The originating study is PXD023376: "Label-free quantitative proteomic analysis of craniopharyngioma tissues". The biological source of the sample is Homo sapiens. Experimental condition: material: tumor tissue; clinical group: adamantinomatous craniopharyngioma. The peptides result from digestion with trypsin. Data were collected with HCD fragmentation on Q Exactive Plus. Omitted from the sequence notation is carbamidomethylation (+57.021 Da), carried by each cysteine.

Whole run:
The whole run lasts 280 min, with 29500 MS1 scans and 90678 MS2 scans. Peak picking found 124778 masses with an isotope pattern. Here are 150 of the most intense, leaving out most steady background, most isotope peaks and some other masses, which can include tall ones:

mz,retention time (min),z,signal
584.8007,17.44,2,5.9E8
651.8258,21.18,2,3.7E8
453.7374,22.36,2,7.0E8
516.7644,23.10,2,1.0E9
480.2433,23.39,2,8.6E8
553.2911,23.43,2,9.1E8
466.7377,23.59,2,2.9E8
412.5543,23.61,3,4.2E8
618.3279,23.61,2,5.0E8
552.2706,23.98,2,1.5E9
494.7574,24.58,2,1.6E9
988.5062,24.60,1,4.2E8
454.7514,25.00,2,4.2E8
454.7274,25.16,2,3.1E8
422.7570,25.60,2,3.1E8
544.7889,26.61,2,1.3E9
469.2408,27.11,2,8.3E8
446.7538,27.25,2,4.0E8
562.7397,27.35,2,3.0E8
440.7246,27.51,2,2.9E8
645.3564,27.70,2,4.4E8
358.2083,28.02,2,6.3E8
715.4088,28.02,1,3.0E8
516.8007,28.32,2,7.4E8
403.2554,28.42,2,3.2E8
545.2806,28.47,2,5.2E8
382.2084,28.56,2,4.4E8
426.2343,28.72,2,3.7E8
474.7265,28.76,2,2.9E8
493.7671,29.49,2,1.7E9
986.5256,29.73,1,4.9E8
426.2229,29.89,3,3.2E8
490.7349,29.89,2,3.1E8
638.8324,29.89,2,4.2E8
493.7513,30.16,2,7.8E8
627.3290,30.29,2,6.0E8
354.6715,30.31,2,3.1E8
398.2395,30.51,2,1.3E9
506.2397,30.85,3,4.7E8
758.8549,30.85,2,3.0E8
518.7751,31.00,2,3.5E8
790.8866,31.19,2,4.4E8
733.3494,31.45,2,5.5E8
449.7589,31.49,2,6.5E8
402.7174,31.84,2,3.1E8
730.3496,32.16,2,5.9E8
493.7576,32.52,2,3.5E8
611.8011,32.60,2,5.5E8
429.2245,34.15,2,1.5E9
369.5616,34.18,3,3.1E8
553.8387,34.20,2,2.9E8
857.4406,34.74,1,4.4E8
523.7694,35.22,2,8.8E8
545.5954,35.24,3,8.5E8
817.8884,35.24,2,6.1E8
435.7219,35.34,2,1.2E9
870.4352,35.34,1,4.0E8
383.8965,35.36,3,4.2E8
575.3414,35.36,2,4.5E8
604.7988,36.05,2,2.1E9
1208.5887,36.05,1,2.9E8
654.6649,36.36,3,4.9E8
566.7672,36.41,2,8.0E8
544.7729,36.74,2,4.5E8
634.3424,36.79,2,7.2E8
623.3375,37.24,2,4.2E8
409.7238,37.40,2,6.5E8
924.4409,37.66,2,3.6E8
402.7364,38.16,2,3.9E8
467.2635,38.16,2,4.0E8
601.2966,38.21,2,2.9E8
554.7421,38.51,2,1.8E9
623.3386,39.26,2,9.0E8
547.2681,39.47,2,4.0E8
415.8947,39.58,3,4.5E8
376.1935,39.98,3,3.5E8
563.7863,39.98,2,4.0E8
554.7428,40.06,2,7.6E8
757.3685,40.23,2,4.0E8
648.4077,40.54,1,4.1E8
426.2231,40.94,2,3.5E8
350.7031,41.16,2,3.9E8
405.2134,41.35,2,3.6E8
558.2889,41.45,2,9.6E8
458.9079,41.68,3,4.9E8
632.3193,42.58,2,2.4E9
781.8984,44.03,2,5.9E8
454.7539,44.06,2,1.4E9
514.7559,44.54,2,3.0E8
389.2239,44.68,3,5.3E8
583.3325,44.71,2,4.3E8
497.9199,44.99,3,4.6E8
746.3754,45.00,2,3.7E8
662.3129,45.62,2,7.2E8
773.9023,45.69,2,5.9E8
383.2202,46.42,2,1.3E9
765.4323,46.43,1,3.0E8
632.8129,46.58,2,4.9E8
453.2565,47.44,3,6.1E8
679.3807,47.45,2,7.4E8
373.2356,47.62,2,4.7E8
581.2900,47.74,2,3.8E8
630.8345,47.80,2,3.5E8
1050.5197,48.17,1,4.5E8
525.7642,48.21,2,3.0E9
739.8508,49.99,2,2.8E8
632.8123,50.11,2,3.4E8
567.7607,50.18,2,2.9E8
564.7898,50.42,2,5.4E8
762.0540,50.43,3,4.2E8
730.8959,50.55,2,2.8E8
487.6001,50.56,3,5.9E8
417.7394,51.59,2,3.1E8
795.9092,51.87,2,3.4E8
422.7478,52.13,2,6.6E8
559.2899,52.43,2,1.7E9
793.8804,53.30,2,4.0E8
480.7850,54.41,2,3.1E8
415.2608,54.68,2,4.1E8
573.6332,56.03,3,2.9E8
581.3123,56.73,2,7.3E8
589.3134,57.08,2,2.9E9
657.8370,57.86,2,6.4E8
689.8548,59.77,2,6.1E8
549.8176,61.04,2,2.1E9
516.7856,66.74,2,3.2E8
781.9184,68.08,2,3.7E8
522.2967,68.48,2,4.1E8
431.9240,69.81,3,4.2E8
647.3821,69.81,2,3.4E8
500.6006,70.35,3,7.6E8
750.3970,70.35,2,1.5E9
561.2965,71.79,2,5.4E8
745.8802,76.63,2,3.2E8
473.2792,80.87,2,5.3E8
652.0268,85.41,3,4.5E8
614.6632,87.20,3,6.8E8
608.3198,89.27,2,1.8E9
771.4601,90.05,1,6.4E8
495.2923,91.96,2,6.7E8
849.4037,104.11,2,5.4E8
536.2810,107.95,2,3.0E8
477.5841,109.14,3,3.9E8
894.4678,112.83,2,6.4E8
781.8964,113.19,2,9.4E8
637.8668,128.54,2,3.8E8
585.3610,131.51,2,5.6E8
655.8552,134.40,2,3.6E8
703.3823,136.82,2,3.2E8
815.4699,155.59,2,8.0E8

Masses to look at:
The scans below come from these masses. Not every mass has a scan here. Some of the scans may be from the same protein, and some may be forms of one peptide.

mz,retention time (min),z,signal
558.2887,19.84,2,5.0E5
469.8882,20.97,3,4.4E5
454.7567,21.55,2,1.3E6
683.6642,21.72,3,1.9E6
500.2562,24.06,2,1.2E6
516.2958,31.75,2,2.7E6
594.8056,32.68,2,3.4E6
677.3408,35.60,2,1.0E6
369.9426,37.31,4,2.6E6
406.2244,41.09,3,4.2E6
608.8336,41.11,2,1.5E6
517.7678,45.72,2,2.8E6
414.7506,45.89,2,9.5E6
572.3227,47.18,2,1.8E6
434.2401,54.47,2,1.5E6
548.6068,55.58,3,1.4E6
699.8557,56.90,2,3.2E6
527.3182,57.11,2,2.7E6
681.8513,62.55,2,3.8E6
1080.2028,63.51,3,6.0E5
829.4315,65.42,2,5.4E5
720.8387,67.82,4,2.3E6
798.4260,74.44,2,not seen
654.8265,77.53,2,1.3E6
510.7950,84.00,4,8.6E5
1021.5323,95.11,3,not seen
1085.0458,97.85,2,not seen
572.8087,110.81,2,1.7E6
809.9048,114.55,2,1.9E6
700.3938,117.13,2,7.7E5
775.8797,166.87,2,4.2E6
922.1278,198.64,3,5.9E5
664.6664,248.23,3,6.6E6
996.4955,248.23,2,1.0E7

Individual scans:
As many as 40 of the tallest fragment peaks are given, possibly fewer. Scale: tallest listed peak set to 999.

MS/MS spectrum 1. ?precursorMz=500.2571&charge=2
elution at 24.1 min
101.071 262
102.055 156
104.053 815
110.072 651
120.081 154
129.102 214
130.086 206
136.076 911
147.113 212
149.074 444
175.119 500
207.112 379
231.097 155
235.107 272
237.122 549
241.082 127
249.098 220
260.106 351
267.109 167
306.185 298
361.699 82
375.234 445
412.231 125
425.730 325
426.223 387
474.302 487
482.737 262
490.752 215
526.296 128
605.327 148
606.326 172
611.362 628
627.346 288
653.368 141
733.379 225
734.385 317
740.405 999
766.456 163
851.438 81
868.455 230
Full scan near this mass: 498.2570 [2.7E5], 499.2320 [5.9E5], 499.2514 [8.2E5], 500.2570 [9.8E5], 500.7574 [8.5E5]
Interpretation: MQEHVSLR
Match probability: 99%
Could also be: none
Protein: Collagen alpha-1(VI) chain (COL6A1, P12109)
Assignments:
101.071 262 = immonium Q
102.055 156 = immonium E
104.053 815 = immonium M
110.072 651 = immonium H
120.081 154 = ?
129.102 214 = ?
130.086 206 = ?
136.076 911 = ?
147.113 212 = ?
149.074 444 = ?
175.119 500 = y1
207.112 379 = ?
231.097 155 = ?
235.107 272 = ?
237.122 549 = ?
241.082 127 = ?
249.098 220 = internal EH-H2O
260.106 351 = b2
267.109 167 = internal EH
306.185 298 = y5^2+
361.699 82 = y6-H2O^2+
375.234 445 = y3
412.231 125 = ?
425.730 325 = y7-H2O^2+
426.223 387 = y7-NH3^2+
474.302 487 = y4
482.737 262 = ?
490.752 215 = ?
526.296 128 = ?
605.327 148 = ?
606.326 172 = ?
611.362 628 = y5
627.346 288 = ?
653.368 141 = ?
733.379 225 = ?
734.385 317 = ?
740.405 999 = y6
766.456 163 = ?
851.438 81 = y7-NH3
868.455 230 = y7

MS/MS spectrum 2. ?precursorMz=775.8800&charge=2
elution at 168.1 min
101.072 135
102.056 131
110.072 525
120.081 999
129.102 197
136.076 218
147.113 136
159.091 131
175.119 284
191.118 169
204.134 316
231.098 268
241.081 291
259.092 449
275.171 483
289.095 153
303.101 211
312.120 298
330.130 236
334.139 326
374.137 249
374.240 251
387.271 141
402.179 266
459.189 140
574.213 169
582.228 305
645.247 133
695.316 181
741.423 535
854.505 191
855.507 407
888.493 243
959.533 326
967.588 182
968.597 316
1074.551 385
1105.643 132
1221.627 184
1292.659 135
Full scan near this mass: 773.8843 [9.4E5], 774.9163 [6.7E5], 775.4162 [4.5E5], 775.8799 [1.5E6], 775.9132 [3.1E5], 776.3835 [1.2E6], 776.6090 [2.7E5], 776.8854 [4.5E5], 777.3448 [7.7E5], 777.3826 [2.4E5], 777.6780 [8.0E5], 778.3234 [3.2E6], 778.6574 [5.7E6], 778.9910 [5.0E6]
Interpretation: EEAFDAICQLVAGK
Match probability: 99%
Could also be: none
Protein: Tubulin polymerization-promoting protein family member 3 (TPPP3, Q9BW30)
Assignments:
101.072 135 = immonium Q
102.056 131 = a1
110.072 525 = ?
120.081 999 = immonium F
129.102 197 = y1-H2O
136.076 218 = ?
147.113 136 = y1
159.091 131 = ?
175.119 284 = ?
191.118 169 = ?
204.134 316 = y2
231.098 268 = a2
241.081 291 = b2-H2O
259.092 449 = b2
275.171 483 = y3
289.095 153 = internal CQ
303.101 211 = ?
312.120 298 = b3-H2O
330.130 236 = b3
334.139 326 = internal AFD
374.137 249 = ?
374.240 251 = y4
387.271 141 = ?
402.179 266 = internal ICQ
459.189 140 = b4-H2O
574.213 169 = b5-H2O
582.228 305 = ?
645.247 133 = b6-H2O
695.316 181 = ?
741.423 535 = ?
854.505 191 = ?
855.507 407 = ?
888.493 243 = y8
959.533 326 = y9
967.588 182 = ?
968.597 316 = ?
1074.551 385 = y10
1105.643 132 = ?
1221.627 184 = y11
1292.659 135 = y12

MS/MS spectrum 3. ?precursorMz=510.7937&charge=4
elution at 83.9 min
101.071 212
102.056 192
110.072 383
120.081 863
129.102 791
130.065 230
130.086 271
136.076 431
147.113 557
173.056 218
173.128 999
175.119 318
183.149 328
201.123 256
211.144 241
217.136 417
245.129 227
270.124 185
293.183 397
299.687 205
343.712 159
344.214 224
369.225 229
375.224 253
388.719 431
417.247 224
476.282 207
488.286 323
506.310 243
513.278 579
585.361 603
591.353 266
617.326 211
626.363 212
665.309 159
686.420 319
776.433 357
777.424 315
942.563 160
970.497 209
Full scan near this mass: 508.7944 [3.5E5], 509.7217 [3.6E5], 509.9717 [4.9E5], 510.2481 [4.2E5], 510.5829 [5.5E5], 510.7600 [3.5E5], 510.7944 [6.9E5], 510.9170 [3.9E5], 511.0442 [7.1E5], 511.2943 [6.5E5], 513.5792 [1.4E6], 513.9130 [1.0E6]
Interpretation: LRNELQTDKPFIPLVEK
Match probability: 90%
Could also be: none
Protein: Damage-control phosphatase ARMT1 (ARMT1, Q9H993)
Assignments:
101.071 212 = immonium Q
102.056 192 = immonium E
110.072 383 = ?
120.081 863 = immonium F
129.102 791 = y1-H2O
130.065 230 = ?
130.086 271 = y1-NH3
136.076 431 = ?
147.113 557 = y1
173.056 218 = ?
173.128 999 = ?
175.119 318 = ?
183.149 328 = ?
201.123 256 = ?
211.144 241 = ?
217.136 417 = ?
245.129 227 = ?
270.124 185 = ?
293.183 397 = y5^2+
299.687 205 = ?
343.712 159 = ?
344.214 224 = ?
369.225 229 = ?
375.224 253 = y3
388.719 431 = ?
417.247 224 = ?
476.282 207 = ?
488.286 323 = ?
506.310 243 = ?
513.278 579 = b4
585.361 603 = y5
591.353 266 = ?
617.326 211 = ?
626.363 212 = b5
665.309 159 = ?
686.420 319 = ?
776.433 357 = ?
777.424 315 = ?
942.563 160 = y8
970.497 209 = b8

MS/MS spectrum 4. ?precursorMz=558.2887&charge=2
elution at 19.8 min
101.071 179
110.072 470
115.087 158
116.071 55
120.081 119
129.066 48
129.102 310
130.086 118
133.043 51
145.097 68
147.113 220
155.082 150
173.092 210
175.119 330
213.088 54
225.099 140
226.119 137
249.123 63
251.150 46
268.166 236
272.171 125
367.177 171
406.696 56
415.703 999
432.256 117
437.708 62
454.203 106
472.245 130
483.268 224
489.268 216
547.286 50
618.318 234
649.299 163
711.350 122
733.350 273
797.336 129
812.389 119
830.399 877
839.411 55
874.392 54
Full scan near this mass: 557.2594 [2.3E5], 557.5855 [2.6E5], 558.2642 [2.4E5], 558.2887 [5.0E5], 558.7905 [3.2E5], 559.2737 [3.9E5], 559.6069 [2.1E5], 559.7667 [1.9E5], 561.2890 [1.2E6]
Interpretation: ATLPDADKER
Match probability: 99%
Could also be: none
Protein: Alpha-actinin-1 (ACTN1, P12814)
Assignments:
101.071 179 = ?
110.072 470 = ?
115.087 158 = ?
116.071 55 = ?
120.081 119 = ?
129.066 48 = ?
129.102 310 = ?
130.086 118 = ?
133.043 51 = ?
145.097 68 = a2
147.113 220 = ?
155.082 150 = b2-H2O
173.092 210 = b2
175.119 330 = y1
213.088 54 = internal PD
225.099 140 = ?
226.119 137 = ?
249.123 63 = ?
251.150 46 = ?
268.166 236 = b3-H2O
272.171 125 = ?
367.177 171 = y6^2+
406.696 56 = y7-H2O^2+
415.703 999 = y7^2+
432.256 117 = y3
437.708 62 = ?
454.203 106 = ?
472.245 130 = y8^2+
483.268 224 = ?
489.268 216 = ?
547.286 50 = y4
618.318 234 = y5
649.299 163 = ?
711.350 122 = ?
733.350 273 = y6
797.336 129 = ?
812.389 119 = y7-H2O
830.399 877 = y7
839.411 55 = ?
874.392 54 = ?
Likely interfering peptide: HSQTIDDPQCPSGTK [z=3] - 147.113 [y1], 225.099 [b2], 454.203 [b4], 489.268 [y5], 649.299 [y6], 797.336 [b7]

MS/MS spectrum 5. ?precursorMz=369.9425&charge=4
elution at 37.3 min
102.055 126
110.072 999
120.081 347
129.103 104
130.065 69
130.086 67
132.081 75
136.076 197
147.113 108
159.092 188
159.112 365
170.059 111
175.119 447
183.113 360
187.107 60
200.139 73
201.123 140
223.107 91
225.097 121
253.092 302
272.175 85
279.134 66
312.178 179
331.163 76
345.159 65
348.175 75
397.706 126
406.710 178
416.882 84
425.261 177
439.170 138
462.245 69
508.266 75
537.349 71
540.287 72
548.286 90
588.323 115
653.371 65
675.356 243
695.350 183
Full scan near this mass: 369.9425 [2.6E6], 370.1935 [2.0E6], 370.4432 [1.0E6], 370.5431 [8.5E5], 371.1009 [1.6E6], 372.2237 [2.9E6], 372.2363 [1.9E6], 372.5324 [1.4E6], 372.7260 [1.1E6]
Interpretation: LDHWIHSYLHR
Match probability: 99%
Could also be: none
Protein: 1-phosphatidylinositol 4,5-bisphosphate phosphodiesterase delta-3 (PLCD3, Q8N3E9)
Assignments:
102.055 126 = ?
110.072 999 = immonium H
120.081 347 = ?
129.103 104 = ?
130.065 69 = ?
130.086 67 = ?
132.081 75 = ?
136.076 197 = immonium Y
147.113 108 = ?
159.092 188 = immonium W
159.112 365 = ?
170.059 111 = ?
175.119 447 = y1
183.113 360 = ?
187.107 60 = ?
200.139 73 = ?
201.123 140 = a2
223.107 91 = ?
225.097 121 = internal HS
253.092 302 = internal DH
272.175 85 = ?
279.134 66 = ?
312.178 179 = y2
331.163 76 = ?
345.159 65 = ?
348.175 75 = ?
397.706 126 = y6-H2O^2+
406.710 178 = y6^2+
416.882 84 = y9^3+
425.261 177 = y3
439.170 138 = internal DHW
462.245 69 = ?
508.266 75 = ?
537.349 71 = ?
540.287 72 = ?
548.286 90 = ?
588.323 115 = y4
653.371 65 = ?
675.356 243 = y5
695.350 183 = ?

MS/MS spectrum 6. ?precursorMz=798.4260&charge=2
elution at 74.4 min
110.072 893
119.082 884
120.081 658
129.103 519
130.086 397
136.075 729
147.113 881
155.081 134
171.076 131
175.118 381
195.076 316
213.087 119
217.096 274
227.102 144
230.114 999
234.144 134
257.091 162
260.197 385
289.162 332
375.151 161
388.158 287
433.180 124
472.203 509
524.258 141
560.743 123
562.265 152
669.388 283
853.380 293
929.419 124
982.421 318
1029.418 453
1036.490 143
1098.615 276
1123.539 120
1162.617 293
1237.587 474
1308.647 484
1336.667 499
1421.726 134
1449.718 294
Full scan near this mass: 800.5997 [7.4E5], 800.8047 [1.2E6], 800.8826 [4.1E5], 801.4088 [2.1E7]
Interpretation: EEFRPTIYSNVIK
Match probability: 99%
Could also be: none
Protein: Guanine nucleotide-binding protein subunit alpha-13 (GNA13, Q14344)
Assignments:
110.072 893 = ?
119.082 884 = ?
120.081 658 = immonium F
129.103 519 = y1-H2O
130.086 397 = y1-NH3
136.075 729 = immonium Y
147.113 881 = y1
155.081 134 = ?
171.076 131 = ?
175.118 381 = ?
195.076 316 = ?
213.087 119 = ?
217.096 274 = ?
227.102 144 = ?
230.114 999 = ?
234.144 134 = ?
257.091 162 = ?
260.197 385 = y2
289.162 332 = ?
375.151 161 = ?
388.158 287 = ?
433.180 124 = ?
472.203 509 = ?
524.258 141 = ?
560.743 123 = ?
562.265 152 = b4
669.388 283 = y11^2+
853.380 293 = ?
929.419 124 = ?
982.421 318 = ?
1029.418 453 = ?
1036.490 143 = b8
1098.615 276 = ?
1123.539 120 = b9
1162.617 293 = ?
1237.587 474 = b10
1308.647 484 = ?
1336.667 499 = b11
1421.726 134 = ?
1449.718 294 = b12

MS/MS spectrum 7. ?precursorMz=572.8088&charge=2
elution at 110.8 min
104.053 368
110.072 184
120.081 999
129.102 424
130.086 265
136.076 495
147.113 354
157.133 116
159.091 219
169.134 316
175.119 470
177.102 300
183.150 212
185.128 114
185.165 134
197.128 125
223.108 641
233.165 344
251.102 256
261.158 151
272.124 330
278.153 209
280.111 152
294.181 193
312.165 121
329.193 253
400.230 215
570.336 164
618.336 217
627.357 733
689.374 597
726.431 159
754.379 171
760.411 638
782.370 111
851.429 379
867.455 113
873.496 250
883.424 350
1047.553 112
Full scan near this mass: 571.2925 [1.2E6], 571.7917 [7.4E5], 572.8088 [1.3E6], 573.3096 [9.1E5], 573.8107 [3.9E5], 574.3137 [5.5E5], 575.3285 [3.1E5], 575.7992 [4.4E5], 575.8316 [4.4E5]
Interpretation: PPVPDFTIMK
Match probability: 90%
Could also be: none
Protein: Mannose-6-phosphate isomerase (MPI, P34949)
Assignments:
104.053 368 = immonium M
110.072 184 = ?
120.081 999 = immonium F
129.102 424 = y1-H2O
130.086 265 = y1-NH3
136.076 495 = ?
147.113 354 = y1
157.133 116 = ?
159.091 219 = ?
169.134 316 = ?
175.119 470 = ?
177.102 300 = b2-H2O
183.150 212 = ?
185.128 114 = ?
185.165 134 = ?
197.128 125 = ?
223.108 641 = ?
233.165 344 = ?
251.102 256 = ?
261.158 151 = ?
272.124 330 = ?
278.153 209 = y2
280.111 152 = ?
294.181 193 = b3
312.165 121 = ?
329.193 253 = ?
400.230 215 = ?
570.336 164 = ?
618.336 217 = ?
627.357 733 = ?
689.374 597 = ?
726.431 159 = ?
754.379 171 = b7
760.411 638 = ?
782.370 111 = ?
851.429 379 = y7
867.455 113 = b8
873.496 250 = ?
883.424 350 = ?
1047.553 112 = y9
Likely interfering peptide: GDVLAAWSGIR [z=2] - 175.119 [y1], 272.124 [b3], 618.336 [y5], 689.374 [y6], 760.411 [y7], 873.496 [y8]

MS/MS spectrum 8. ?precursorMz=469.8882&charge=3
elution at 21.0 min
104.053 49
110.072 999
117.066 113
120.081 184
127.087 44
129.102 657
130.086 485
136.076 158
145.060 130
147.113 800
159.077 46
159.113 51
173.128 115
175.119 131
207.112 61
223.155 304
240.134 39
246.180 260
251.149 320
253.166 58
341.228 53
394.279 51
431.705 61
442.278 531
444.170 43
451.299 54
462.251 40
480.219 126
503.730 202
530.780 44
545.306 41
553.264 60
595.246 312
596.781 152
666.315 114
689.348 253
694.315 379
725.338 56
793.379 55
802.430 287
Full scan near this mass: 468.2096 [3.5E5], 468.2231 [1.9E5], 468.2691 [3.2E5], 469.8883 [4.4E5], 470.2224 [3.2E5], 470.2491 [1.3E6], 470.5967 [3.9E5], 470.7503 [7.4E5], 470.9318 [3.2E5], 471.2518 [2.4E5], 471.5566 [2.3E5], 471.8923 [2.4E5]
Interpretation: GSASVGSHNFDTTK
Match probability: 99%
Could also be: none
Protein: Collagen alpha-1(VI) chain (COL6A1, P12109)
Assignments:
104.053 49 = ?
110.072 999 = immonium H
117.066 113 = a2
120.081 184 = immonium F
127.087 44 = ?
129.102 657 = y1-H2O
130.086 485 = y1-NH3
136.076 158 = ?
145.060 130 = b2
147.113 800 = y1
159.077 46 = internal SA
159.113 51 = ?
173.128 115 = ?
175.119 131 = ?
207.112 61 = ?
223.155 304 = ?
240.134 39 = ?
246.180 260 = ?
251.149 320 = ?
253.166 58 = ?
341.228 53 = ?
394.279 51 = ?
431.705 61 = y7^2+
442.278 531 = ?
444.170 43 = ?
451.299 54 = ?
462.251 40 = ?
480.219 126 = ?
503.730 202 = y9^2+
530.780 44 = ?
545.306 41 = ?
553.264 60 = y10^2+
595.246 312 = ?
596.781 152 = y11^2+
666.315 114 = ?
689.348 253 = ?
694.315 379 = ?
725.338 56 = y6
793.379 55 = ?
802.430 287 = ?

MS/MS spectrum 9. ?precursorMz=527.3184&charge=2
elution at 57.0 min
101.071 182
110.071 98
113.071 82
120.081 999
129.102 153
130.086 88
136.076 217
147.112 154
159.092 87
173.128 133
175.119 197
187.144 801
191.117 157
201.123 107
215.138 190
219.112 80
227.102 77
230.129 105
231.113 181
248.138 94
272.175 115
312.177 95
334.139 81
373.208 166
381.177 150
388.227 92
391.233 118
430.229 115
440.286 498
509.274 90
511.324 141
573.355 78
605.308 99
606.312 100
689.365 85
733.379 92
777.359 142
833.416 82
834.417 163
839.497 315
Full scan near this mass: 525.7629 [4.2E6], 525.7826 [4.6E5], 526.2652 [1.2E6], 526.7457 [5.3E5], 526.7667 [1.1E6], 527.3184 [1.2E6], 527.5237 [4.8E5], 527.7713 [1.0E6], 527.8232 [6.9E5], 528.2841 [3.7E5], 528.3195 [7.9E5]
Interpretation: TLSLQAPPVK
Match probability: 90%
Could also be: none
Protein: Ras GTPase-activating protein 4 (RASA4, O43374) (or a close relative)
Assignments:
101.071 182 = immonium Q
110.071 98 = ?
113.071 82 = ?
120.081 999 = ?
129.102 153 = y1-H2O
130.086 88 = y1-NH3
136.076 217 = ?
147.112 154 = y1
159.092 87 = ?
173.128 133 = ?
175.119 197 = ?
187.144 801 = a2
191.117 157 = ?
201.123 107 = ?
215.138 190 = b2
219.112 80 = ?
227.102 77 = ?
230.129 105 = ?
231.113 181 = ?
248.138 94 = ?
272.175 115 = ?
312.177 95 = ?
334.139 81 = ?
373.208 166 = ?
381.177 150 = ?
388.227 92 = ?
391.233 118 = ?
430.229 115 = ?
440.286 498 = y4
509.274 90 = ?
511.324 141 = y5
573.355 78 = ?
605.308 99 = ?
606.312 100 = ?
689.365 85 = ?
733.379 92 = ?
777.359 142 = ?
833.416 82 = ?
834.417 163 = ?
839.497 315 = y8

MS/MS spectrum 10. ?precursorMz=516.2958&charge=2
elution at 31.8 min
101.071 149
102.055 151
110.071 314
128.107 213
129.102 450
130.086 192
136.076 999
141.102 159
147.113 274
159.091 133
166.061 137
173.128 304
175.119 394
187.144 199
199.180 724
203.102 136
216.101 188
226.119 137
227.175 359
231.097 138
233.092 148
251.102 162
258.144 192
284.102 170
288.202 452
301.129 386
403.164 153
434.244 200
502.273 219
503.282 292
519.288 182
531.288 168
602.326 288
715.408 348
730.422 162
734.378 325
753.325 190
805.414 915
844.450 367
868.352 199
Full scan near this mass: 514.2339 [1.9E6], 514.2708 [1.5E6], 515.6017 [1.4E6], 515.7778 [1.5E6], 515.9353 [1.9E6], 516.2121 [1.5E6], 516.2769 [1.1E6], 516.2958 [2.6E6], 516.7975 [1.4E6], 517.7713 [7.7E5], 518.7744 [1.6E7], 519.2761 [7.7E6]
Interpretation: LLASQSSGLR
Match probability: 99%
Could also be: none
Protein: Ankyrin repeat domain-containing protein 35 (ANKRD35, Q8N283)
Assignments:
101.071 149 = immonium Q
102.055 151 = ?
110.071 314 = ?
128.107 213 = ?
129.102 450 = ?
130.086 192 = ?
136.076 999 = ?
141.102 159 = ?
147.113 274 = ?
159.091 133 = ?
166.061 137 = ?
173.128 304 = ?
175.119 394 = y1
187.144 199 = ?
199.180 724 = a2
203.102 136 = ?
216.101 188 = ?
226.119 137 = ?
227.175 359 = b2
231.097 138 = ?
233.092 148 = ?
251.102 162 = ?
258.144 192 = internal SGL
284.102 170 = ?
288.202 452 = y2
301.129 386 = ?
403.164 153 = ?
434.244 200 = ?
502.273 219 = ?
503.282 292 = ?
519.288 182 = y5
531.288 168 = ?
602.326 288 = ?
715.408 348 = ?
730.422 162 = ?
734.378 325 = y7
753.325 190 = ?
805.414 915 = y8
844.450 367 = ?
868.352 199 = ?

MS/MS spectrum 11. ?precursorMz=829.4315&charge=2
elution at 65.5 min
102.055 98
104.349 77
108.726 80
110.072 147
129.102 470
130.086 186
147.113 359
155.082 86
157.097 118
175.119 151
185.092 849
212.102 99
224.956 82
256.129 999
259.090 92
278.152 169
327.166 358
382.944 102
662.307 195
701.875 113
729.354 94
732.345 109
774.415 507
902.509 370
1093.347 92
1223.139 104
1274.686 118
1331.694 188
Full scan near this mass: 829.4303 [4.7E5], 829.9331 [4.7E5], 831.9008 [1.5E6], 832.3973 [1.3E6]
Interpretation: (ac)-AAAAGDGTVKPLQSAMK
Match probability: 99%
Could also be: none
Protein: VPS9 domain-containing protein 1 (VPS9D1, Q9Y2B5)
Assignments:
102.055 98 = ?
104.349 77 = ?
108.726 80 = ?
110.072 147 = ?
129.102 470 = y1-H2O
130.086 186 = y1-NH3
147.113 359 = y1
155.082 86 = ?
157.097 118 = a2
175.119 151 = ?
185.092 849 = b2
212.102 99 = ?
224.956 82 = ?
256.129 999 = b3
259.090 92 = ?
278.152 169 = y2
327.166 358 = b4
382.944 102 = ?
662.307 195 = ?
701.875 113 = y14^2+
729.354 94 = ?
732.345 109 = ?
774.415 507 = y7
902.509 370 = y8
1093.347 92 = ?
1223.139 104 = ?
1274.686 118 = y12
1331.694 188 = y13

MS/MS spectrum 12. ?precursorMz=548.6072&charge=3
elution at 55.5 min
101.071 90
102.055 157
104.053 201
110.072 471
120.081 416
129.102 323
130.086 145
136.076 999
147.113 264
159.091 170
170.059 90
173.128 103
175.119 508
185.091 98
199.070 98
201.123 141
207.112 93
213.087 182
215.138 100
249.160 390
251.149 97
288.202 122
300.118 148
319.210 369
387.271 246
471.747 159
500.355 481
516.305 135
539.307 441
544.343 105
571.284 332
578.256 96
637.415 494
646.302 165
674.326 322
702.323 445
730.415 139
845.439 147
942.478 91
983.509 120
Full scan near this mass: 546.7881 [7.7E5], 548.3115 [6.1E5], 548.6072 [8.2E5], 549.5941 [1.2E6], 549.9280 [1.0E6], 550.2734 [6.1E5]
Interpretation: ERDLGMPDGEAALAAK
Match probability: 90%
Could also be: none
Protein: KN motif and ankyrin repeat domain-containing protein 2 (KANK2, Q63ZY3)
Assignments:
101.071 90 = ?
102.055 157 = a1
104.053 201 = immonium M
110.072 471 = ?
120.081 416 = ?
129.102 323 = y1-H2O
130.086 145 = y1-NH3
136.076 999 = ?
147.113 264 = y1
159.091 170 = ?
170.059 90 = ?
173.128 103 = ?
175.119 508 = ?
185.091 98 = ?
199.070 98 = ?
201.123 141 = y2-NH3
207.112 93 = ?
213.087 182 = ?
215.138 100 = ?
249.160 390 = ?
251.149 97 = ?
288.202 122 = ?
300.118 148 = ?
319.210 369 = ?
387.271 246 = ?
471.747 159 = y10^2+
500.355 481 = ?
516.305 135 = ?
539.307 441 = ?
544.343 105 = y6
571.284 332 = b5
578.256 96 = ?
637.415 494 = ?
646.302 165 = ?
674.326 322 = a6
702.323 445 = b6
730.415 139 = y8
845.439 147 = y9
942.478 91 = y10
983.509 120 = ?

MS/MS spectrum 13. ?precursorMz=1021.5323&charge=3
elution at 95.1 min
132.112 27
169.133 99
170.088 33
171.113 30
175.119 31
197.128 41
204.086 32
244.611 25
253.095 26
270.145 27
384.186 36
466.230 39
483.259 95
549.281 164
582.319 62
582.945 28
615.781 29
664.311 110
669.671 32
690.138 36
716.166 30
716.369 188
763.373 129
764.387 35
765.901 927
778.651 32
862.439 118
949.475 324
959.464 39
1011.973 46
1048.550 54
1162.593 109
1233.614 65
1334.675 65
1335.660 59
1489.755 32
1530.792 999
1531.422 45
Interpretation: unknown

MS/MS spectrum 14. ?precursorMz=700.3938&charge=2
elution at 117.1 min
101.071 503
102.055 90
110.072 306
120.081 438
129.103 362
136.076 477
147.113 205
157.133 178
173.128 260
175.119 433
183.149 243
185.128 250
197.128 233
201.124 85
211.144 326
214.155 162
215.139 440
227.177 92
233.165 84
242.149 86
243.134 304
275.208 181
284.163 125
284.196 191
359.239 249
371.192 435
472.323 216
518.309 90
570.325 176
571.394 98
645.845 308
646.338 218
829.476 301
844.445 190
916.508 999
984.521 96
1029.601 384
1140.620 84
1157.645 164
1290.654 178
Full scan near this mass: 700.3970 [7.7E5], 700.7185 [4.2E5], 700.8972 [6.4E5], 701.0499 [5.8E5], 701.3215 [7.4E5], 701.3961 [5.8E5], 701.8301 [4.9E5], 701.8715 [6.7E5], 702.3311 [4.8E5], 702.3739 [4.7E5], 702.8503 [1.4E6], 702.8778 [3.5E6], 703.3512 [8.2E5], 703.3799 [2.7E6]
Interpretation: LEQLSEEVLAIR
Match probability: 99%
Could also be: none
Protein: Ankyrin repeat domain-containing protein 35 (ANKRD35, Q8N283)
Assignments:
101.071 503 = immonium Q
102.055 90 = immonium E
110.072 306 = ?
120.081 438 = ?
129.103 362 = ?
136.076 477 = ?
147.113 205 = ?
157.133 178 = internal LA-CO
173.128 260 = internal LS-CO
175.119 433 = y1
183.149 243 = ?
185.128 250 = internal LA
197.128 233 = ?
201.124 85 = internal LS
211.144 326 = ?
214.155 162 = internal QL-CO
215.139 440 = a2
227.177 92 = ?
233.165 84 = ?
242.149 86 = internal QL
243.134 304 = b2
275.208 181 = ?
284.163 125 = ?
284.196 191 = internal VLA
359.239 249 = y3
371.192 435 = b3
472.323 216 = y4
518.309 90 = ?
570.325 176 = y10-H2O^2+
571.394 98 = y5
645.845 308 = ?
646.338 218 = ?
829.476 301 = y7
844.445 190 = ?
916.508 999 = y8
984.521 96 = ?
1029.601 384 = y9
1140.620 84 = y10-NH3
1157.645 164 = y10
1290.654 178 = ?

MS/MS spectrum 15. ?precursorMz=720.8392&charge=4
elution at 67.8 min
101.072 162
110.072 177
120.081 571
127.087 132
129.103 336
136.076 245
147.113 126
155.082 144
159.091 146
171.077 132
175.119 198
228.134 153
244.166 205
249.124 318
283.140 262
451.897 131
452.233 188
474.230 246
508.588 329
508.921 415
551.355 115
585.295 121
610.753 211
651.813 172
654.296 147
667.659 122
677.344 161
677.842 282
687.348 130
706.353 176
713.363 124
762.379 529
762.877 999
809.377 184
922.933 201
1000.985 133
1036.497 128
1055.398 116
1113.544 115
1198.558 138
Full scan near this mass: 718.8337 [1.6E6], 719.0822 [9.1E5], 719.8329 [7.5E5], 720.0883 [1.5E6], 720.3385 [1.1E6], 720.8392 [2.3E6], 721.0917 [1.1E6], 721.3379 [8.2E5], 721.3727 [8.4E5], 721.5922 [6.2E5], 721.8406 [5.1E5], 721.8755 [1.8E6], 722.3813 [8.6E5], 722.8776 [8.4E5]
Interpretation: FEPGQSYAGVVQYSHSQM(ox)QEHVSLR
Match probability: 40%
Could also be: other (confidence 60%)
Protein: Collagen alpha-1(VI) chain (COL6A1, P12109), if the peptide is right
Assignments:
101.072 162 = immonium Q
110.072 177 = immonium H
120.081 571 = immonium F
127.087 132 = ?
129.103 336 = ?
136.076 245 = immonium Y
147.113 126 = ?
155.082 144 = ?
159.091 146 = ?
171.077 132 = ?
175.119 198 = y1
228.134 153 = internal AGV
244.166 205 = ?
249.124 318 = a2
283.140 262 = internal PGQ
451.897 131 = ?
452.233 188 = ?
474.230 246 = ?
508.588 329 = ?
508.921 415 = ?
551.355 115 = ?
585.295 121 = ?
610.753 211 = ?
651.813 172 = y23^4+
654.296 147 = ?
667.659 122 = y17^3+
677.344 161 = ?
677.842 282 = ?
687.348 130 = ?
706.353 176 = ?
713.363 124 = ?
762.379 529 = ?
762.877 999 = ?
809.377 184 = y13^2+
922.933 201 = y15^2+
1000.985 133 = y17^2+
1036.497 128 = y18^2+
1055.398 116 = ?
1113.544 115 = ?
1198.558 138 = ?

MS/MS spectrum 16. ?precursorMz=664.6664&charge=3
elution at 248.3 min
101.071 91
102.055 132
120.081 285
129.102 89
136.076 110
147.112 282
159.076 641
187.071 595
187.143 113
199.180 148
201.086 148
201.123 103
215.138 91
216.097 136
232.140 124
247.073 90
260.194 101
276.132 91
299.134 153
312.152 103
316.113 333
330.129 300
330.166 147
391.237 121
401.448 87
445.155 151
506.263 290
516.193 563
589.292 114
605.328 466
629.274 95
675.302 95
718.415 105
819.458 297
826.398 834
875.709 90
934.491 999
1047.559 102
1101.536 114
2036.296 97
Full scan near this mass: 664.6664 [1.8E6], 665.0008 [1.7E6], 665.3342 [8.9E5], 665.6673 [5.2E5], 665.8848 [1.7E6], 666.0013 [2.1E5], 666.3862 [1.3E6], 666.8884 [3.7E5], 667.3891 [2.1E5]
Interpretation: DAEEAISQTIDTIVDMIK
Match probability: 99%
Could also be: none
Protein: Collagen alpha-1(VI) chain (COL6A1, P12109)
Assignments:
101.071 91 = immonium Q
102.055 132 = immonium E
120.081 285 = ?
129.102 89 = y1-H2O
136.076 110 = ?
147.112 282 = y1
159.076 641 = a2
187.071 595 = b2
187.143 113 = internal TI-CO
199.180 148 = ?
201.086 148 = internal AE
201.123 103 = internal IS
215.138 91 = internal TI
216.097 136 = internal SQ
232.140 124 = ?
247.073 90 = internal DM
260.194 101 = y2
276.132 91 = ?
299.134 153 = ?
312.152 103 = internal TID-H2O
316.113 333 = b3
330.129 300 = internal AEE
330.166 147 = internal TID
391.237 121 = y3
401.448 87 = ?
445.155 151 = b4
506.263 290 = y4
516.193 563 = b5
589.292 114 = ?
605.328 466 = y5
629.274 95 = b6
675.302 95 = ?
718.415 105 = y6
819.458 297 = y7
826.398 834 = ?
875.709 90 = ?
934.491 999 = y8
1047.559 102 = y9
1101.536 114 = ?
2036.296 97 = ?

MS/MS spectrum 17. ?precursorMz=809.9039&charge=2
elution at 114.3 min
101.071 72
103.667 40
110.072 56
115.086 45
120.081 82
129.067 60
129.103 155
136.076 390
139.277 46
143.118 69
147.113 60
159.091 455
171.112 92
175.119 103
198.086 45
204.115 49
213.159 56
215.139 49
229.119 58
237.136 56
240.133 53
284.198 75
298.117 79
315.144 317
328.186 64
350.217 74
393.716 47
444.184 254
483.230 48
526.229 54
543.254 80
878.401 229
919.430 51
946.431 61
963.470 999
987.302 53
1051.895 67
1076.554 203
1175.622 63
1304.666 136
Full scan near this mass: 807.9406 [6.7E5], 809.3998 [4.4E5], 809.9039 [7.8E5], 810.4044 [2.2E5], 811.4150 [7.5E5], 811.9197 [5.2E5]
Interpretation: WQEVIPYTPAMQR
Match probability: 90%
Could also be: none
Protein: Heme oxygenase 1 (HMOX1, P09601)
Assignments:
101.071 72 = immonium Q
103.667 40 = ?
110.072 56 = ?
115.086 45 = ?
120.081 82 = ?
129.067 60 = ?
129.103 155 = ?
136.076 390 = immonium Y
139.277 46 = ?
143.118 69 = ?
147.113 60 = ?
159.091 455 = immonium W
171.112 92 = ?
175.119 103 = y1
198.086 45 = ?
204.115 49 = ?
213.159 56 = internal VI
215.139 49 = ?
229.119 58 = internal EV
237.136 56 = ?
240.133 53 = ?
284.198 75 = ?
298.117 79 = b2-NH3
315.144 317 = b2
328.186 64 = ?
350.217 74 = ?
393.716 47 = ?
444.184 254 = b3
483.230 48 = ?
526.229 54 = b4-NH3
543.254 80 = b4
878.401 229 = ?
919.430 51 = ?
946.431 61 = ?
963.470 999 = y8
987.302 53 = ?
1051.895 67 = ?
1076.554 203 = y9
1175.622 63 = y10
1304.666 136 = y11

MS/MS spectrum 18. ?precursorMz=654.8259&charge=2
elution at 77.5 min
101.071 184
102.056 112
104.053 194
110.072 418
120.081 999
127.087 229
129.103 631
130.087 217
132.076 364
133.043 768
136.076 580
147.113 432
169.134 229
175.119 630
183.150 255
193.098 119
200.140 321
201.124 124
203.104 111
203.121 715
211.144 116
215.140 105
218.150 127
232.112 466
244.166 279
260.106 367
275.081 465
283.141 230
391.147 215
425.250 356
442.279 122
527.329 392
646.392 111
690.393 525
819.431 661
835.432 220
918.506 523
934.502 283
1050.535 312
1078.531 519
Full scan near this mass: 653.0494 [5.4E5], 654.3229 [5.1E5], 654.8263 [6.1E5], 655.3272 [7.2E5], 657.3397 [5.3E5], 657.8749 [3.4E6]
Interpretation: MVCVEYPGVVR
Match probability: 99%
Could also be: none
Protein: General transcription factor 3C polypeptide 5 (GTF3C5, Q9Y5Q8)
Assignments:
101.071 184 = ?
102.056 112 = immonium E
104.053 194 = immonium M
110.072 418 = ?
120.081 999 = ?
127.087 229 = ?
129.103 631 = ?
130.087 217 = ?
132.076 364 = ?
133.043 768 = immonium C(cam)
136.076 580 = immonium Y
147.113 432 = ?
169.134 229 = ?
175.119 630 = y1
183.150 255 = ?
193.098 119 = ?
200.140 321 = ?
201.124 124 = ?
203.104 111 = ?
203.121 715 = a2
211.144 116 = ?
215.140 105 = ?
218.150 127 = ?
232.112 466 = ?
244.166 279 = ?
260.106 367 = ?
275.081 465 = ?
283.141 230 = ?
391.147 215 = b3
425.250 356 = ?
442.279 122 = ?
527.329 392 = y5
646.392 111 = ?
690.393 525 = y6
819.431 661 = y7
835.432 220 = ?
918.506 523 = y8
934.502 283 = ?
1050.535 312 = ?
1078.531 519 = y9

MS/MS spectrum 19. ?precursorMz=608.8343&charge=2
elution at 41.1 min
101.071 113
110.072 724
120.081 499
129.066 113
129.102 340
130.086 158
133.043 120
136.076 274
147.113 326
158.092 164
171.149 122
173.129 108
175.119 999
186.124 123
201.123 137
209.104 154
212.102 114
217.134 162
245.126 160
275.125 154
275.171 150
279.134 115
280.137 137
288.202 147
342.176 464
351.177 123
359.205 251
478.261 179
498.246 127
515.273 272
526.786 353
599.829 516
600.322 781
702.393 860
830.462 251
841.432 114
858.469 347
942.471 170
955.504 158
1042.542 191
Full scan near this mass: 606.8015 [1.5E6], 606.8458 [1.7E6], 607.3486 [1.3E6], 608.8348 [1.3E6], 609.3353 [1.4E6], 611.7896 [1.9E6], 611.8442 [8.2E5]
Interpretation: FPNRPFVPSR
Match probability: 99%
Could also be: none
Protein: Odontogenesis associated phosphoprotein (ODAPH, Q17RF5)
Assignments:
101.071 113 = ?
110.072 724 = ?
120.081 499 = immonium F
129.066 113 = ?
129.102 340 = ?
130.086 158 = ?
133.043 120 = ?
136.076 274 = ?
147.113 326 = ?
158.092 164 = y1-NH3
171.149 122 = ?
173.129 108 = ?
175.119 999 = y1
186.124 123 = ?
201.123 137 = ?
209.104 154 = ?
212.102 114 = internal PN
217.134 162 = a2
245.126 160 = b2
275.125 154 = ?
275.171 150 = ?
279.134 115 = ?
280.137 137 = ?
288.202 147 = ?
342.176 464 = y3-NH3
351.177 123 = ?
359.205 251 = y3
478.261 179 = b8^2+
498.246 127 = b4-NH3
515.273 272 = b4
526.786 353 = y9-NH3^2+
599.829 516 = precursor-H2O^2+
600.322 781 = precursor-NH3^2+
702.393 860 = y6
830.462 251 = a7
841.432 114 = b7-NH3
858.469 347 = b7
942.471 170 = ?
955.504 158 = b8
1042.542 191 = b9

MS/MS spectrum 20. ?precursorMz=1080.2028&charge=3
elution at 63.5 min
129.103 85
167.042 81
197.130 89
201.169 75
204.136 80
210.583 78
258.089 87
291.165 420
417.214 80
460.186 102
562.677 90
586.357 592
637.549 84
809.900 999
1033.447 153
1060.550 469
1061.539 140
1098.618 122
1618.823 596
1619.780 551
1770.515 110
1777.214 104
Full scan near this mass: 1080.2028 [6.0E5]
Interpretation: no reliable match

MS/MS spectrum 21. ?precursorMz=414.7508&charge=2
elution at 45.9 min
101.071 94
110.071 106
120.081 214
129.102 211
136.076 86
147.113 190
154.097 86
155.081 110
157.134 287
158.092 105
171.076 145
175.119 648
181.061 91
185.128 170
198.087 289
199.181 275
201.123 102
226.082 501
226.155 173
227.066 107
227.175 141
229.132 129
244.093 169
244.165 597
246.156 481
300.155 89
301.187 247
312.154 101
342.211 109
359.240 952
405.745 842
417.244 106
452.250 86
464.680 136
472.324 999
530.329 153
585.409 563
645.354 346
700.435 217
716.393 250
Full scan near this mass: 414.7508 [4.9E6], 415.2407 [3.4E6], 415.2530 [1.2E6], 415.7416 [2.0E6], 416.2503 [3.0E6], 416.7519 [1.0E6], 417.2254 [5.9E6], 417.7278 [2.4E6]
Interpretation: QDILLAR
Match probability: 99%
Could also be: none
Protein: Guanine nucleotide-binding protein subunit alpha-13 (GNA13, Q14344) (or a close relative)
Assignments:
101.071 94 = a1
110.071 106 = ?
120.081 214 = ?
129.102 211 = ?
136.076 86 = ?
147.113 190 = ?
154.097 86 = ?
155.081 110 = ?
157.134 287 = internal LA-CO
158.092 105 = y1-NH3
171.076 145 = ?
175.119 648 = y1
181.061 91 = ?
185.128 170 = internal LA
198.087 289 = ?
199.181 275 = internal IL-CO
201.123 102 = ?
226.082 501 = b2-H2O
226.155 173 = ?
227.066 107 = b2-NH3
227.175 141 = internal IL
229.132 129 = y2-NH3
244.093 169 = b2
244.165 597 = ?
246.156 481 = y2
300.155 89 = ?
301.187 247 = ?
312.154 101 = ?
342.211 109 = y3-NH3
359.240 952 = y3
405.745 842 = precursor-H2O^2+
417.244 106 = ?
452.250 86 = b4-H2O
464.680 136 = ?
472.324 999 = y4
530.329 153 = ?
585.409 563 = y5
645.354 346 = ?
700.435 217 = y6
716.393 250 = ?

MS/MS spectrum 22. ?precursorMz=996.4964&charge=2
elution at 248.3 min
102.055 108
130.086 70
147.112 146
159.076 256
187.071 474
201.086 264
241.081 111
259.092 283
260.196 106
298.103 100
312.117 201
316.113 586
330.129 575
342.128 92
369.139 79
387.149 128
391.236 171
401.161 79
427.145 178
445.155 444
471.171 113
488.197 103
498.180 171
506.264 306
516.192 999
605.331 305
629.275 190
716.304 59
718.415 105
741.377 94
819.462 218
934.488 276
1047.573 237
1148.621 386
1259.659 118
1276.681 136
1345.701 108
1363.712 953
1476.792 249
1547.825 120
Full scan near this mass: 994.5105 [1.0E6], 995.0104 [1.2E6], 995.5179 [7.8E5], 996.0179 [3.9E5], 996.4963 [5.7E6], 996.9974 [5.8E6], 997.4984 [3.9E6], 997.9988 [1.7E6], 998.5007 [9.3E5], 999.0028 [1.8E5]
Same neutral mass as scan 16, in a different charge state and at about the same time. The peaks in common include scan 16's y2, y3, y4, y5, y6, y7, y8 and y9.
Interpretation: DAEEAISQTIDTIVDMIK
Match probability: 99%
Could also be: none
Protein: Collagen alpha-1(VI) chain (COL6A1, P12109)
Assignments:
102.055 108 = immonium E
130.086 70 = y1-NH3
147.112 146 = y1
159.076 256 = a2
187.071 474 = b2
201.086 264 = internal AE
241.081 111 = internal EE-H2O
259.092 283 = internal EE
260.196 106 = y2
298.103 100 = b3-H2O
312.117 201 = internal AEE-H2O
316.113 586 = b3
330.129 575 = internal AEE
342.128 92 = ?
369.139 79 = ?
387.149 128 = ?
391.236 171 = y3
401.161 79 = ?
427.145 178 = b4-H2O
445.155 444 = b4
471.171 113 = ?
488.197 103 = a5
498.180 171 = b5-H2O
506.264 306 = y4
516.192 999 = b5
605.331 305 = y5
629.275 190 = b6
716.304 59 = b7
718.415 105 = y6
741.377 94 = ?
819.462 218 = y7
934.488 276 = y8
1047.573 237 = y9
1148.621 386 = y10
1259.659 118 = y11-NH3
1276.681 136 = y11
1345.701 108 = y12-H2O
1363.712 953 = y12
1476.792 249 = y13
1547.825 120 = y14

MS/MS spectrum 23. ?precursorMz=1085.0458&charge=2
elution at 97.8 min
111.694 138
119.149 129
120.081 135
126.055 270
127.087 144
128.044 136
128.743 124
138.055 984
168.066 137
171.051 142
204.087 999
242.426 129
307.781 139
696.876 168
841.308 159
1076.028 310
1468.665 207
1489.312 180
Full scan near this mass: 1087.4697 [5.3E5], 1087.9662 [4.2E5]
Interpretation: IFRGQVYSELKYHPEM(ox)R
Match probability: 55%
Could also be: other (confidence 45%)
Protein: DNA dC->dU-editing enzyme APOBEC-3G (APOBEC3G, Q9HC16), if the peptide is right
Assignments:
111.694 138 = ?
119.149 129 = ?
120.081 135 = immonium F
126.055 270 = ?
127.087 144 = ?
128.044 136 = ?
128.743 124 = ?
138.055 984 = ?
168.066 137 = ?
171.051 142 = ?
204.087 999 = ?
242.426 129 = ?
307.781 139 = ?
696.876 168 = ?
841.308 159 = ?
1076.028 310 = precursor-H2O^2+
1468.665 207 = y11
1489.312 180 = ?

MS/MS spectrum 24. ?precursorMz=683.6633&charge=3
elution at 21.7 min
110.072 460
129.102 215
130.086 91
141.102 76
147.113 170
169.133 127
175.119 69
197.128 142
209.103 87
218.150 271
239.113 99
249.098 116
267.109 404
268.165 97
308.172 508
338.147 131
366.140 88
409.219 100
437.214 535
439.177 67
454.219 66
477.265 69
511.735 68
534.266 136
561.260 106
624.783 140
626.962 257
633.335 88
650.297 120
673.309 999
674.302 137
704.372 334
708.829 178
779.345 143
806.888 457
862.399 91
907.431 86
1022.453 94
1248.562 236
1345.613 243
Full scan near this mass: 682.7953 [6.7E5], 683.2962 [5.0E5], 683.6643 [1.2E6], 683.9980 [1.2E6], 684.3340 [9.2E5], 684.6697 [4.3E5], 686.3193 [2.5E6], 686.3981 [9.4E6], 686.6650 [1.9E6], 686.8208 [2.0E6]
Interpretation: VAHEPVAPPEDKESESEAK
Match probability: 99%
Could also be: none
Protein: Phosphatidate cytidylyltransferase 2 (CDS2, O95674)
Assignments:
110.072 460 = immonium H
129.102 215 = y1-H2O
130.086 91 = y1-NH3
141.102 76 = ?
147.113 170 = y1
169.133 127 = internal PV-CO
175.119 69 = ?
197.128 142 = internal PV
209.103 87 = y4-NH3^2+
218.150 271 = y2
239.113 99 = internal HE-CO
249.098 116 = internal HE-H2O
267.109 404 = internal HE
268.165 97 = internal PVA
308.172 508 = b3
338.147 131 = internal AHE
366.140 88 = ?
409.219 100 = a4
437.214 535 = b4
439.177 67 = ?
454.219 66 = y8^2+
477.265 69 = ?
511.735 68 = y9^2+
534.266 136 = b5
561.260 106 = ?
624.783 140 = y11^2+
626.962 257 = y17^3+
633.335 88 = b6
650.297 120 = y6
673.309 999 = y12^2+
674.302 137 = ?
704.372 334 = b7
708.829 178 = y13^2+
779.345 143 = y7
806.888 457 = y15^2+
862.399 91 = y16-H2O^2+
907.431 86 = y8
1022.453 94 = y9
1248.562 236 = y11
1345.613 243 = y12

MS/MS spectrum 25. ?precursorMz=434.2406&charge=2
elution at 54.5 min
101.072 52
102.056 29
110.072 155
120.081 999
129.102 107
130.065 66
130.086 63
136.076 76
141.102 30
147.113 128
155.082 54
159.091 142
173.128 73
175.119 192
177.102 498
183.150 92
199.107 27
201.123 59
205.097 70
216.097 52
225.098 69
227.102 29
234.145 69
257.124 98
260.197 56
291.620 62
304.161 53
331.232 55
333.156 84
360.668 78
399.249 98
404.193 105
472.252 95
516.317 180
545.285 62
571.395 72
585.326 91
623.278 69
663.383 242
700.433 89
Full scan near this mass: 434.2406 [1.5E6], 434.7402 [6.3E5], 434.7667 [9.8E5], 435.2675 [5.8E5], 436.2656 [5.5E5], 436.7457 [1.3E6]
Interpretation: GFFGQAIK
Match probability: 99%
Could also be: none
Protein: LIM domain kinase 2 (LIMK2, P53671)
Assignments:
101.072 52 = immonium Q
102.056 29 = ?
110.072 155 = ?
120.081 999 = immonium F
129.102 107 = y1-H2O
130.065 66 = ?
130.086 63 = y1-NH3
136.076 76 = ?
141.102 30 = ?
147.113 128 = y1
155.082 54 = ?
159.091 142 = ?
173.128 73 = ?
175.119 192 = ?
177.102 498 = a2
183.150 92 = ?
199.107 27 = ?
201.123 59 = ?
205.097 70 = b2
216.097 52 = ?
225.098 69 = ?
227.102 29 = ?
234.145 69 = ?
257.124 98 = internal GQA
260.197 56 = y2
291.620 62 = ?
304.161 53 = ?
331.232 55 = y3
333.156 84 = internal FGQ
360.668 78 = ?
399.249 98 = ?
404.193 105 = internal FGQA
472.252 95 = ?
516.317 180 = y5
545.285 62 = ?
571.395 72 = ?
585.326 91 = ?
623.278 69 = ?
663.383 242 = y6
700.433 89 = ?

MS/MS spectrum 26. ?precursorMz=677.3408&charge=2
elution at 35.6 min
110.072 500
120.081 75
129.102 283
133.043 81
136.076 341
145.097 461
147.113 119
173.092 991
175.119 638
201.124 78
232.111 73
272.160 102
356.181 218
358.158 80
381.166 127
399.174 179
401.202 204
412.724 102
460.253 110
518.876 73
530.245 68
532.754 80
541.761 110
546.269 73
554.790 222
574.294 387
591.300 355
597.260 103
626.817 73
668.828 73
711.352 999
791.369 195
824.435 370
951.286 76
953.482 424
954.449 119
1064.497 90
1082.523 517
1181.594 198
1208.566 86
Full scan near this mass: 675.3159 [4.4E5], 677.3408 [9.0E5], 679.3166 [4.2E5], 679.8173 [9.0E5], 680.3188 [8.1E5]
Interpretation: TAVEEIHNAVDR
Match probability: 99%
Could also be: none
Protein: VPS9 domain-containing protein 1 (VPS9D1, Q9Y2B5)
Assignments:
110.072 500 = immonium H
120.081 75 = ?
129.102 283 = ?
133.043 81 = ?
136.076 341 = ?
145.097 461 = a2
147.113 119 = ?
173.092 991 = b2
175.119 638 = y1
201.124 78 = ?
232.111 73 = ?
272.160 102 = b3
356.181 218 = y6^2+
358.158 80 = internal VEE
381.166 127 = ?
399.174 179 = ?
401.202 204 = b4
412.724 102 = y7^2+
460.253 110 = y4
518.876 73 = ?
530.245 68 = b5
532.754 80 = y9-H2O^2+
541.761 110 = y9^2+
546.269 73 = ?
554.790 222 = ?
574.294 387 = y5
591.300 355 = y10^2+
597.260 103 = ?
626.817 73 = y11^2+
668.828 73 = precursor-NH3^2+
711.352 999 = y6
791.369 195 = ?
824.435 370 = y7
951.286 76 = ?
953.482 424 = y8
954.449 119 = ?
1064.497 90 = ?
1082.523 517 = y9
1181.594 198 = y10
1208.566 86 = ?

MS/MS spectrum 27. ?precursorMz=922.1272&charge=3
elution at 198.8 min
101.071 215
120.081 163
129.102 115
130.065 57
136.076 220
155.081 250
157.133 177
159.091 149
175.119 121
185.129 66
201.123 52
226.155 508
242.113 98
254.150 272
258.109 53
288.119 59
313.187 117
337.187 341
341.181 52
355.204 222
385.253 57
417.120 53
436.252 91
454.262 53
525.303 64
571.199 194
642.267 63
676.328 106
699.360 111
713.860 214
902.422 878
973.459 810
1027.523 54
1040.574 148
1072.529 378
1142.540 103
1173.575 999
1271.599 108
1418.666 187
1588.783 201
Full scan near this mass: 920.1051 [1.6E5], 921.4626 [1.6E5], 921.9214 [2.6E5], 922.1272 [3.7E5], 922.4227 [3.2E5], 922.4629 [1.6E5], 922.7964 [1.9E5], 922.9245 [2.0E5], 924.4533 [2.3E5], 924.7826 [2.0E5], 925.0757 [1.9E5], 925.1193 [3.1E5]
Interpretation: unassigned

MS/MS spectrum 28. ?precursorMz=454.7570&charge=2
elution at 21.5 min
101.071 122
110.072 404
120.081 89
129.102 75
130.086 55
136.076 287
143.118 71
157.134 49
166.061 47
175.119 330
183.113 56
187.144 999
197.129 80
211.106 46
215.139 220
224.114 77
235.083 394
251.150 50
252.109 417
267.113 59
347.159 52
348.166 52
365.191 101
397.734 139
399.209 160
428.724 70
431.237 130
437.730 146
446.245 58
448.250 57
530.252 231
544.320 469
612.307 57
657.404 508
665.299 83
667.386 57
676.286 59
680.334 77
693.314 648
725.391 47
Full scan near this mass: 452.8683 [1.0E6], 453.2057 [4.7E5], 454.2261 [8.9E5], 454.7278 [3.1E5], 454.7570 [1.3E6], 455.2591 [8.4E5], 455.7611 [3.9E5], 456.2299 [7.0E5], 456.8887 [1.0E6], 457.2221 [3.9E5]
Interpretation: NHLLNAAR
Match probability: 99%
Could also be: none
Protein: Ankyrin repeat domain-containing protein 35 (ANKRD35, Q8N283)
Assignments:
101.071 122 = ?
110.072 404 = immonium H
120.081 89 = ?
129.102 75 = ?
130.086 55 = ?
136.076 287 = ?
143.118 71 = ?
157.134 49 = ?
166.061 47 = ?
175.119 330 = y1
183.113 56 = ?
187.144 999 = ?
197.129 80 = ?
211.106 46 = ?
215.139 220 = ?
224.114 77 = a2
235.083 394 = b2-NH3
251.150 50 = internal HL
252.109 417 = b2
267.113 59 = ?
347.159 52 = ?
348.166 52 = b3-NH3
365.191 101 = b3
397.734 139 = y7^2+
399.209 160 = ?
428.724 70 = ?
431.237 130 = y4
437.730 146 = ?
446.245 58 = precursor-NH3^2+
448.250 57 = ?
530.252 231 = ?
544.320 469 = y5
612.307 57 = ?
657.404 508 = y6
665.299 83 = ?
667.386 57 = ?
676.286 59 = ?
680.334 77 = ?
693.314 648 = ?
725.391 47 = ?

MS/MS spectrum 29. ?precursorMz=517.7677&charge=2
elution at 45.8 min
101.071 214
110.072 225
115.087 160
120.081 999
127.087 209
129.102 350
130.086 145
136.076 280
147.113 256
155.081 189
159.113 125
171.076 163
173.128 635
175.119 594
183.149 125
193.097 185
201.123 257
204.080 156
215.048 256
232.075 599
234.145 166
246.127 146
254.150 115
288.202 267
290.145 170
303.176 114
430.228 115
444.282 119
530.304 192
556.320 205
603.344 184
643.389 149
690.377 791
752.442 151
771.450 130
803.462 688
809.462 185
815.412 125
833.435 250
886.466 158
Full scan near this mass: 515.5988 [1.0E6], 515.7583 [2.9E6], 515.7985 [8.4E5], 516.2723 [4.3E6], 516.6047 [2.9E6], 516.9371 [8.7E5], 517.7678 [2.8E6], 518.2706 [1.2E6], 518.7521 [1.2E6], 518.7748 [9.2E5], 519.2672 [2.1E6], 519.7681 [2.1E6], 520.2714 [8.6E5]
Interpretation: ACISTLVDR
Match probability: 99%
Could also be: none
Protein: Ankyrin repeat domain-containing protein 35 (ANKRD35, Q8N283)
Assignments:
101.071 214 = ?
110.072 225 = ?
115.087 160 = ?
120.081 999 = ?
127.087 209 = ?
129.102 350 = ?
130.086 145 = ?
136.076 280 = ?
147.113 256 = ?
155.081 189 = ?
159.113 125 = ?
171.076 163 = ?
173.128 635 = ?
175.119 594 = y1
183.149 125 = ?
193.097 185 = ?
201.123 257 = ?
204.080 156 = a2
215.048 256 = ?
232.075 599 = b2
234.145 166 = ?
246.127 146 = ?
254.150 115 = ?
288.202 267 = ?
290.145 170 = y2
303.176 114 = ?
430.228 115 = ?
444.282 119 = ?
530.304 192 = ?
556.320 205 = ?
603.344 184 = y5
643.389 149 = ?
690.377 791 = y6
752.442 151 = ?
771.450 130 = ?
803.462 688 = y7
809.462 185 = ?
815.412 125 = ?
833.435 250 = ?
886.466 158 = ?

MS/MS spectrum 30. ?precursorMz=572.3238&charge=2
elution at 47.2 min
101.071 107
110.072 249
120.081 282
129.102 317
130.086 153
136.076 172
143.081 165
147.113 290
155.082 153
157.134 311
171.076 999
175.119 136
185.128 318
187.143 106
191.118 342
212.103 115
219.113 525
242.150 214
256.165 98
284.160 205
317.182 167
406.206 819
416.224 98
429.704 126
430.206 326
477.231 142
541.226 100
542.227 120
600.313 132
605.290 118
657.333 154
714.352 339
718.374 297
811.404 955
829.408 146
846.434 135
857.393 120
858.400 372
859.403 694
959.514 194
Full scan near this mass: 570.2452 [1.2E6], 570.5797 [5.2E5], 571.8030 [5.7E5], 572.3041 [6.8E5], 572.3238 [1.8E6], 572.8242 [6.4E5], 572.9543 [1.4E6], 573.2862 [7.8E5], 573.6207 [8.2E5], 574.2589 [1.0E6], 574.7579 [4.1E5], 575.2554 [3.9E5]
Interpretation: LALQLQDSQK
Match probability: 99%
Could also be: none
Protein: Ankyrin repeat domain-containing protein 35 (ANKRD35, Q8N283)
Assignments:
101.071 107 = immonium Q
110.072 249 = ?
120.081 282 = ?
129.102 317 = y1-H2O
130.086 153 = y1-NH3
136.076 172 = ?
143.081 165 = ?
147.113 290 = y1
155.082 153 = ?
157.134 311 = a2
171.076 999 = ?
175.119 136 = ?
185.128 318 = b2
187.143 106 = ?
191.118 342 = ?
212.103 115 = ?
219.113 525 = ?
242.150 214 = ?
256.165 98 = ?
284.160 205 = ?
317.182 167 = ?
406.206 819 = ?
416.224 98 = ?
429.704 126 = ?
430.206 326 = ?
477.231 142 = y4
541.226 100 = ?
542.227 120 = ?
600.313 132 = ?
605.290 118 = y5
657.333 154 = ?
714.352 339 = ?
718.374 297 = y6
811.404 955 = ?
829.408 146 = y7-NH3
846.434 135 = y7
857.393 120 = ?
858.400 372 = ?
859.403 694 = ?
959.514 194 = y8

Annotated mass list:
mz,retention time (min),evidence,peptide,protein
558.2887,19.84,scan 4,ATLPDADKER,ACTN1
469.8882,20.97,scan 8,GSASVGSHNFDTTK,COL6A1
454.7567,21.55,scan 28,NHLLNAAR,ANKRD35
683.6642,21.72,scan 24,VAHEPVAPPEDKESESEAK,CDS2
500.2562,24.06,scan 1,MQEHVSLR,COL6A1
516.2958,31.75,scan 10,LLASQSSGLR,ANKRD35
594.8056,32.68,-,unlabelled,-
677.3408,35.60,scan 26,TAVEEIHNAVDR,VPS9D1
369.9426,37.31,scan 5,LDHWIHSYLHR,PLCD3
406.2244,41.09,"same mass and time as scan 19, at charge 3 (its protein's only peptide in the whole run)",FPNRPFVPSR,ODAPH (rests on one peptide)
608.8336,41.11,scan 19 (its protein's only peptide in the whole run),FPNRPFVPSR,ODAPH (rests on one peptide)
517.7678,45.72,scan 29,ACISTLVDR,ANKRD35
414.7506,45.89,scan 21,QDILLAR,GNA13 (or a close relative)
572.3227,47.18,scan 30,LALQLQDSQK,ANKRD35
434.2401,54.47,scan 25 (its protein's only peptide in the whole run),GFFGQAIK,LIMK2 (rests on one peptide)
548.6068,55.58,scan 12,ERDLGMPDGEAALAAK,KANK2
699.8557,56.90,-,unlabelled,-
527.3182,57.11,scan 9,TLSLQAPPVK,RASA4 (or a close relative)
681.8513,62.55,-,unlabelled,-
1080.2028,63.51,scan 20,unlabelled,-
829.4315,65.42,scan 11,(ac)-AAAAGDGTVKPLQSAMK,VPS9D1
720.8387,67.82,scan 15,FEPGQSYAGVVQYSHSQM(ox)QEHVSLR (only a guess),"COL6A1, if the peptide is right"
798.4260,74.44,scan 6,EEFRPTIYSNVIK,GNA13
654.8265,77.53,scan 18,MVCVEYPGVVR,GTF3C5
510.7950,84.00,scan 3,LRNELQTDKPFIPLVEK,ARMT1
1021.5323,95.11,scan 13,unlabelled,-
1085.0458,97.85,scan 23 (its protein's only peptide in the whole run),IFRGQVYSELKYHPEM(ox)R (uncertain),"APOBEC3G, if the peptide is right (rests on one peptide)"
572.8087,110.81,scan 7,PPVPDFTIMK,MPI
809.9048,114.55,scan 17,WQEVIPYTPAMQR,HMOX1
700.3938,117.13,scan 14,LEQLSEEVLAIR,ANKRD35
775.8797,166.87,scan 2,EEAFDAICQLVAGK,TPPP3
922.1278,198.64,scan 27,unlabelled,-
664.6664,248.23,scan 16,DAEEAISQTIDTIVDMIK,COL6A1
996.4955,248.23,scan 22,DAEEAISQTIDTIVDMIK,COL6A1

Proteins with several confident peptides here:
- Scans 1, 8, 16 and 22: 3 peptides of Collagen alpha-1(VI) chain (COL6A1, P12109). These scans cover residues 223-240, 670-677 and 836-849 of its 1028 residues. Scan 15 may belong here too.
- Scans 6 and 21: 2 peptides of Guanine nucleotide-binding protein subunit alpha-13 (GNA13, Q14344). These scans cover residues 82-94 and 194-200 of its 377 residues. 1 of the peptides could also come from a close relative.
- Scans 10, 14, 28, 29 and 30: 5 peptides of Ankyrin repeat domain-containing protein 35 (ANKRD35, Q8N283). These scans cover residues 693-702, 731-739, 937-948, 954-963 and 974-981 of its 1001 residues.
- Scans 11 and 26: 2 peptides of VPS9 domain-containing protein 1 (VPS9D1, Q9Y2B5). These scans cover residues 2-18 and 410-421 of its 631 residues.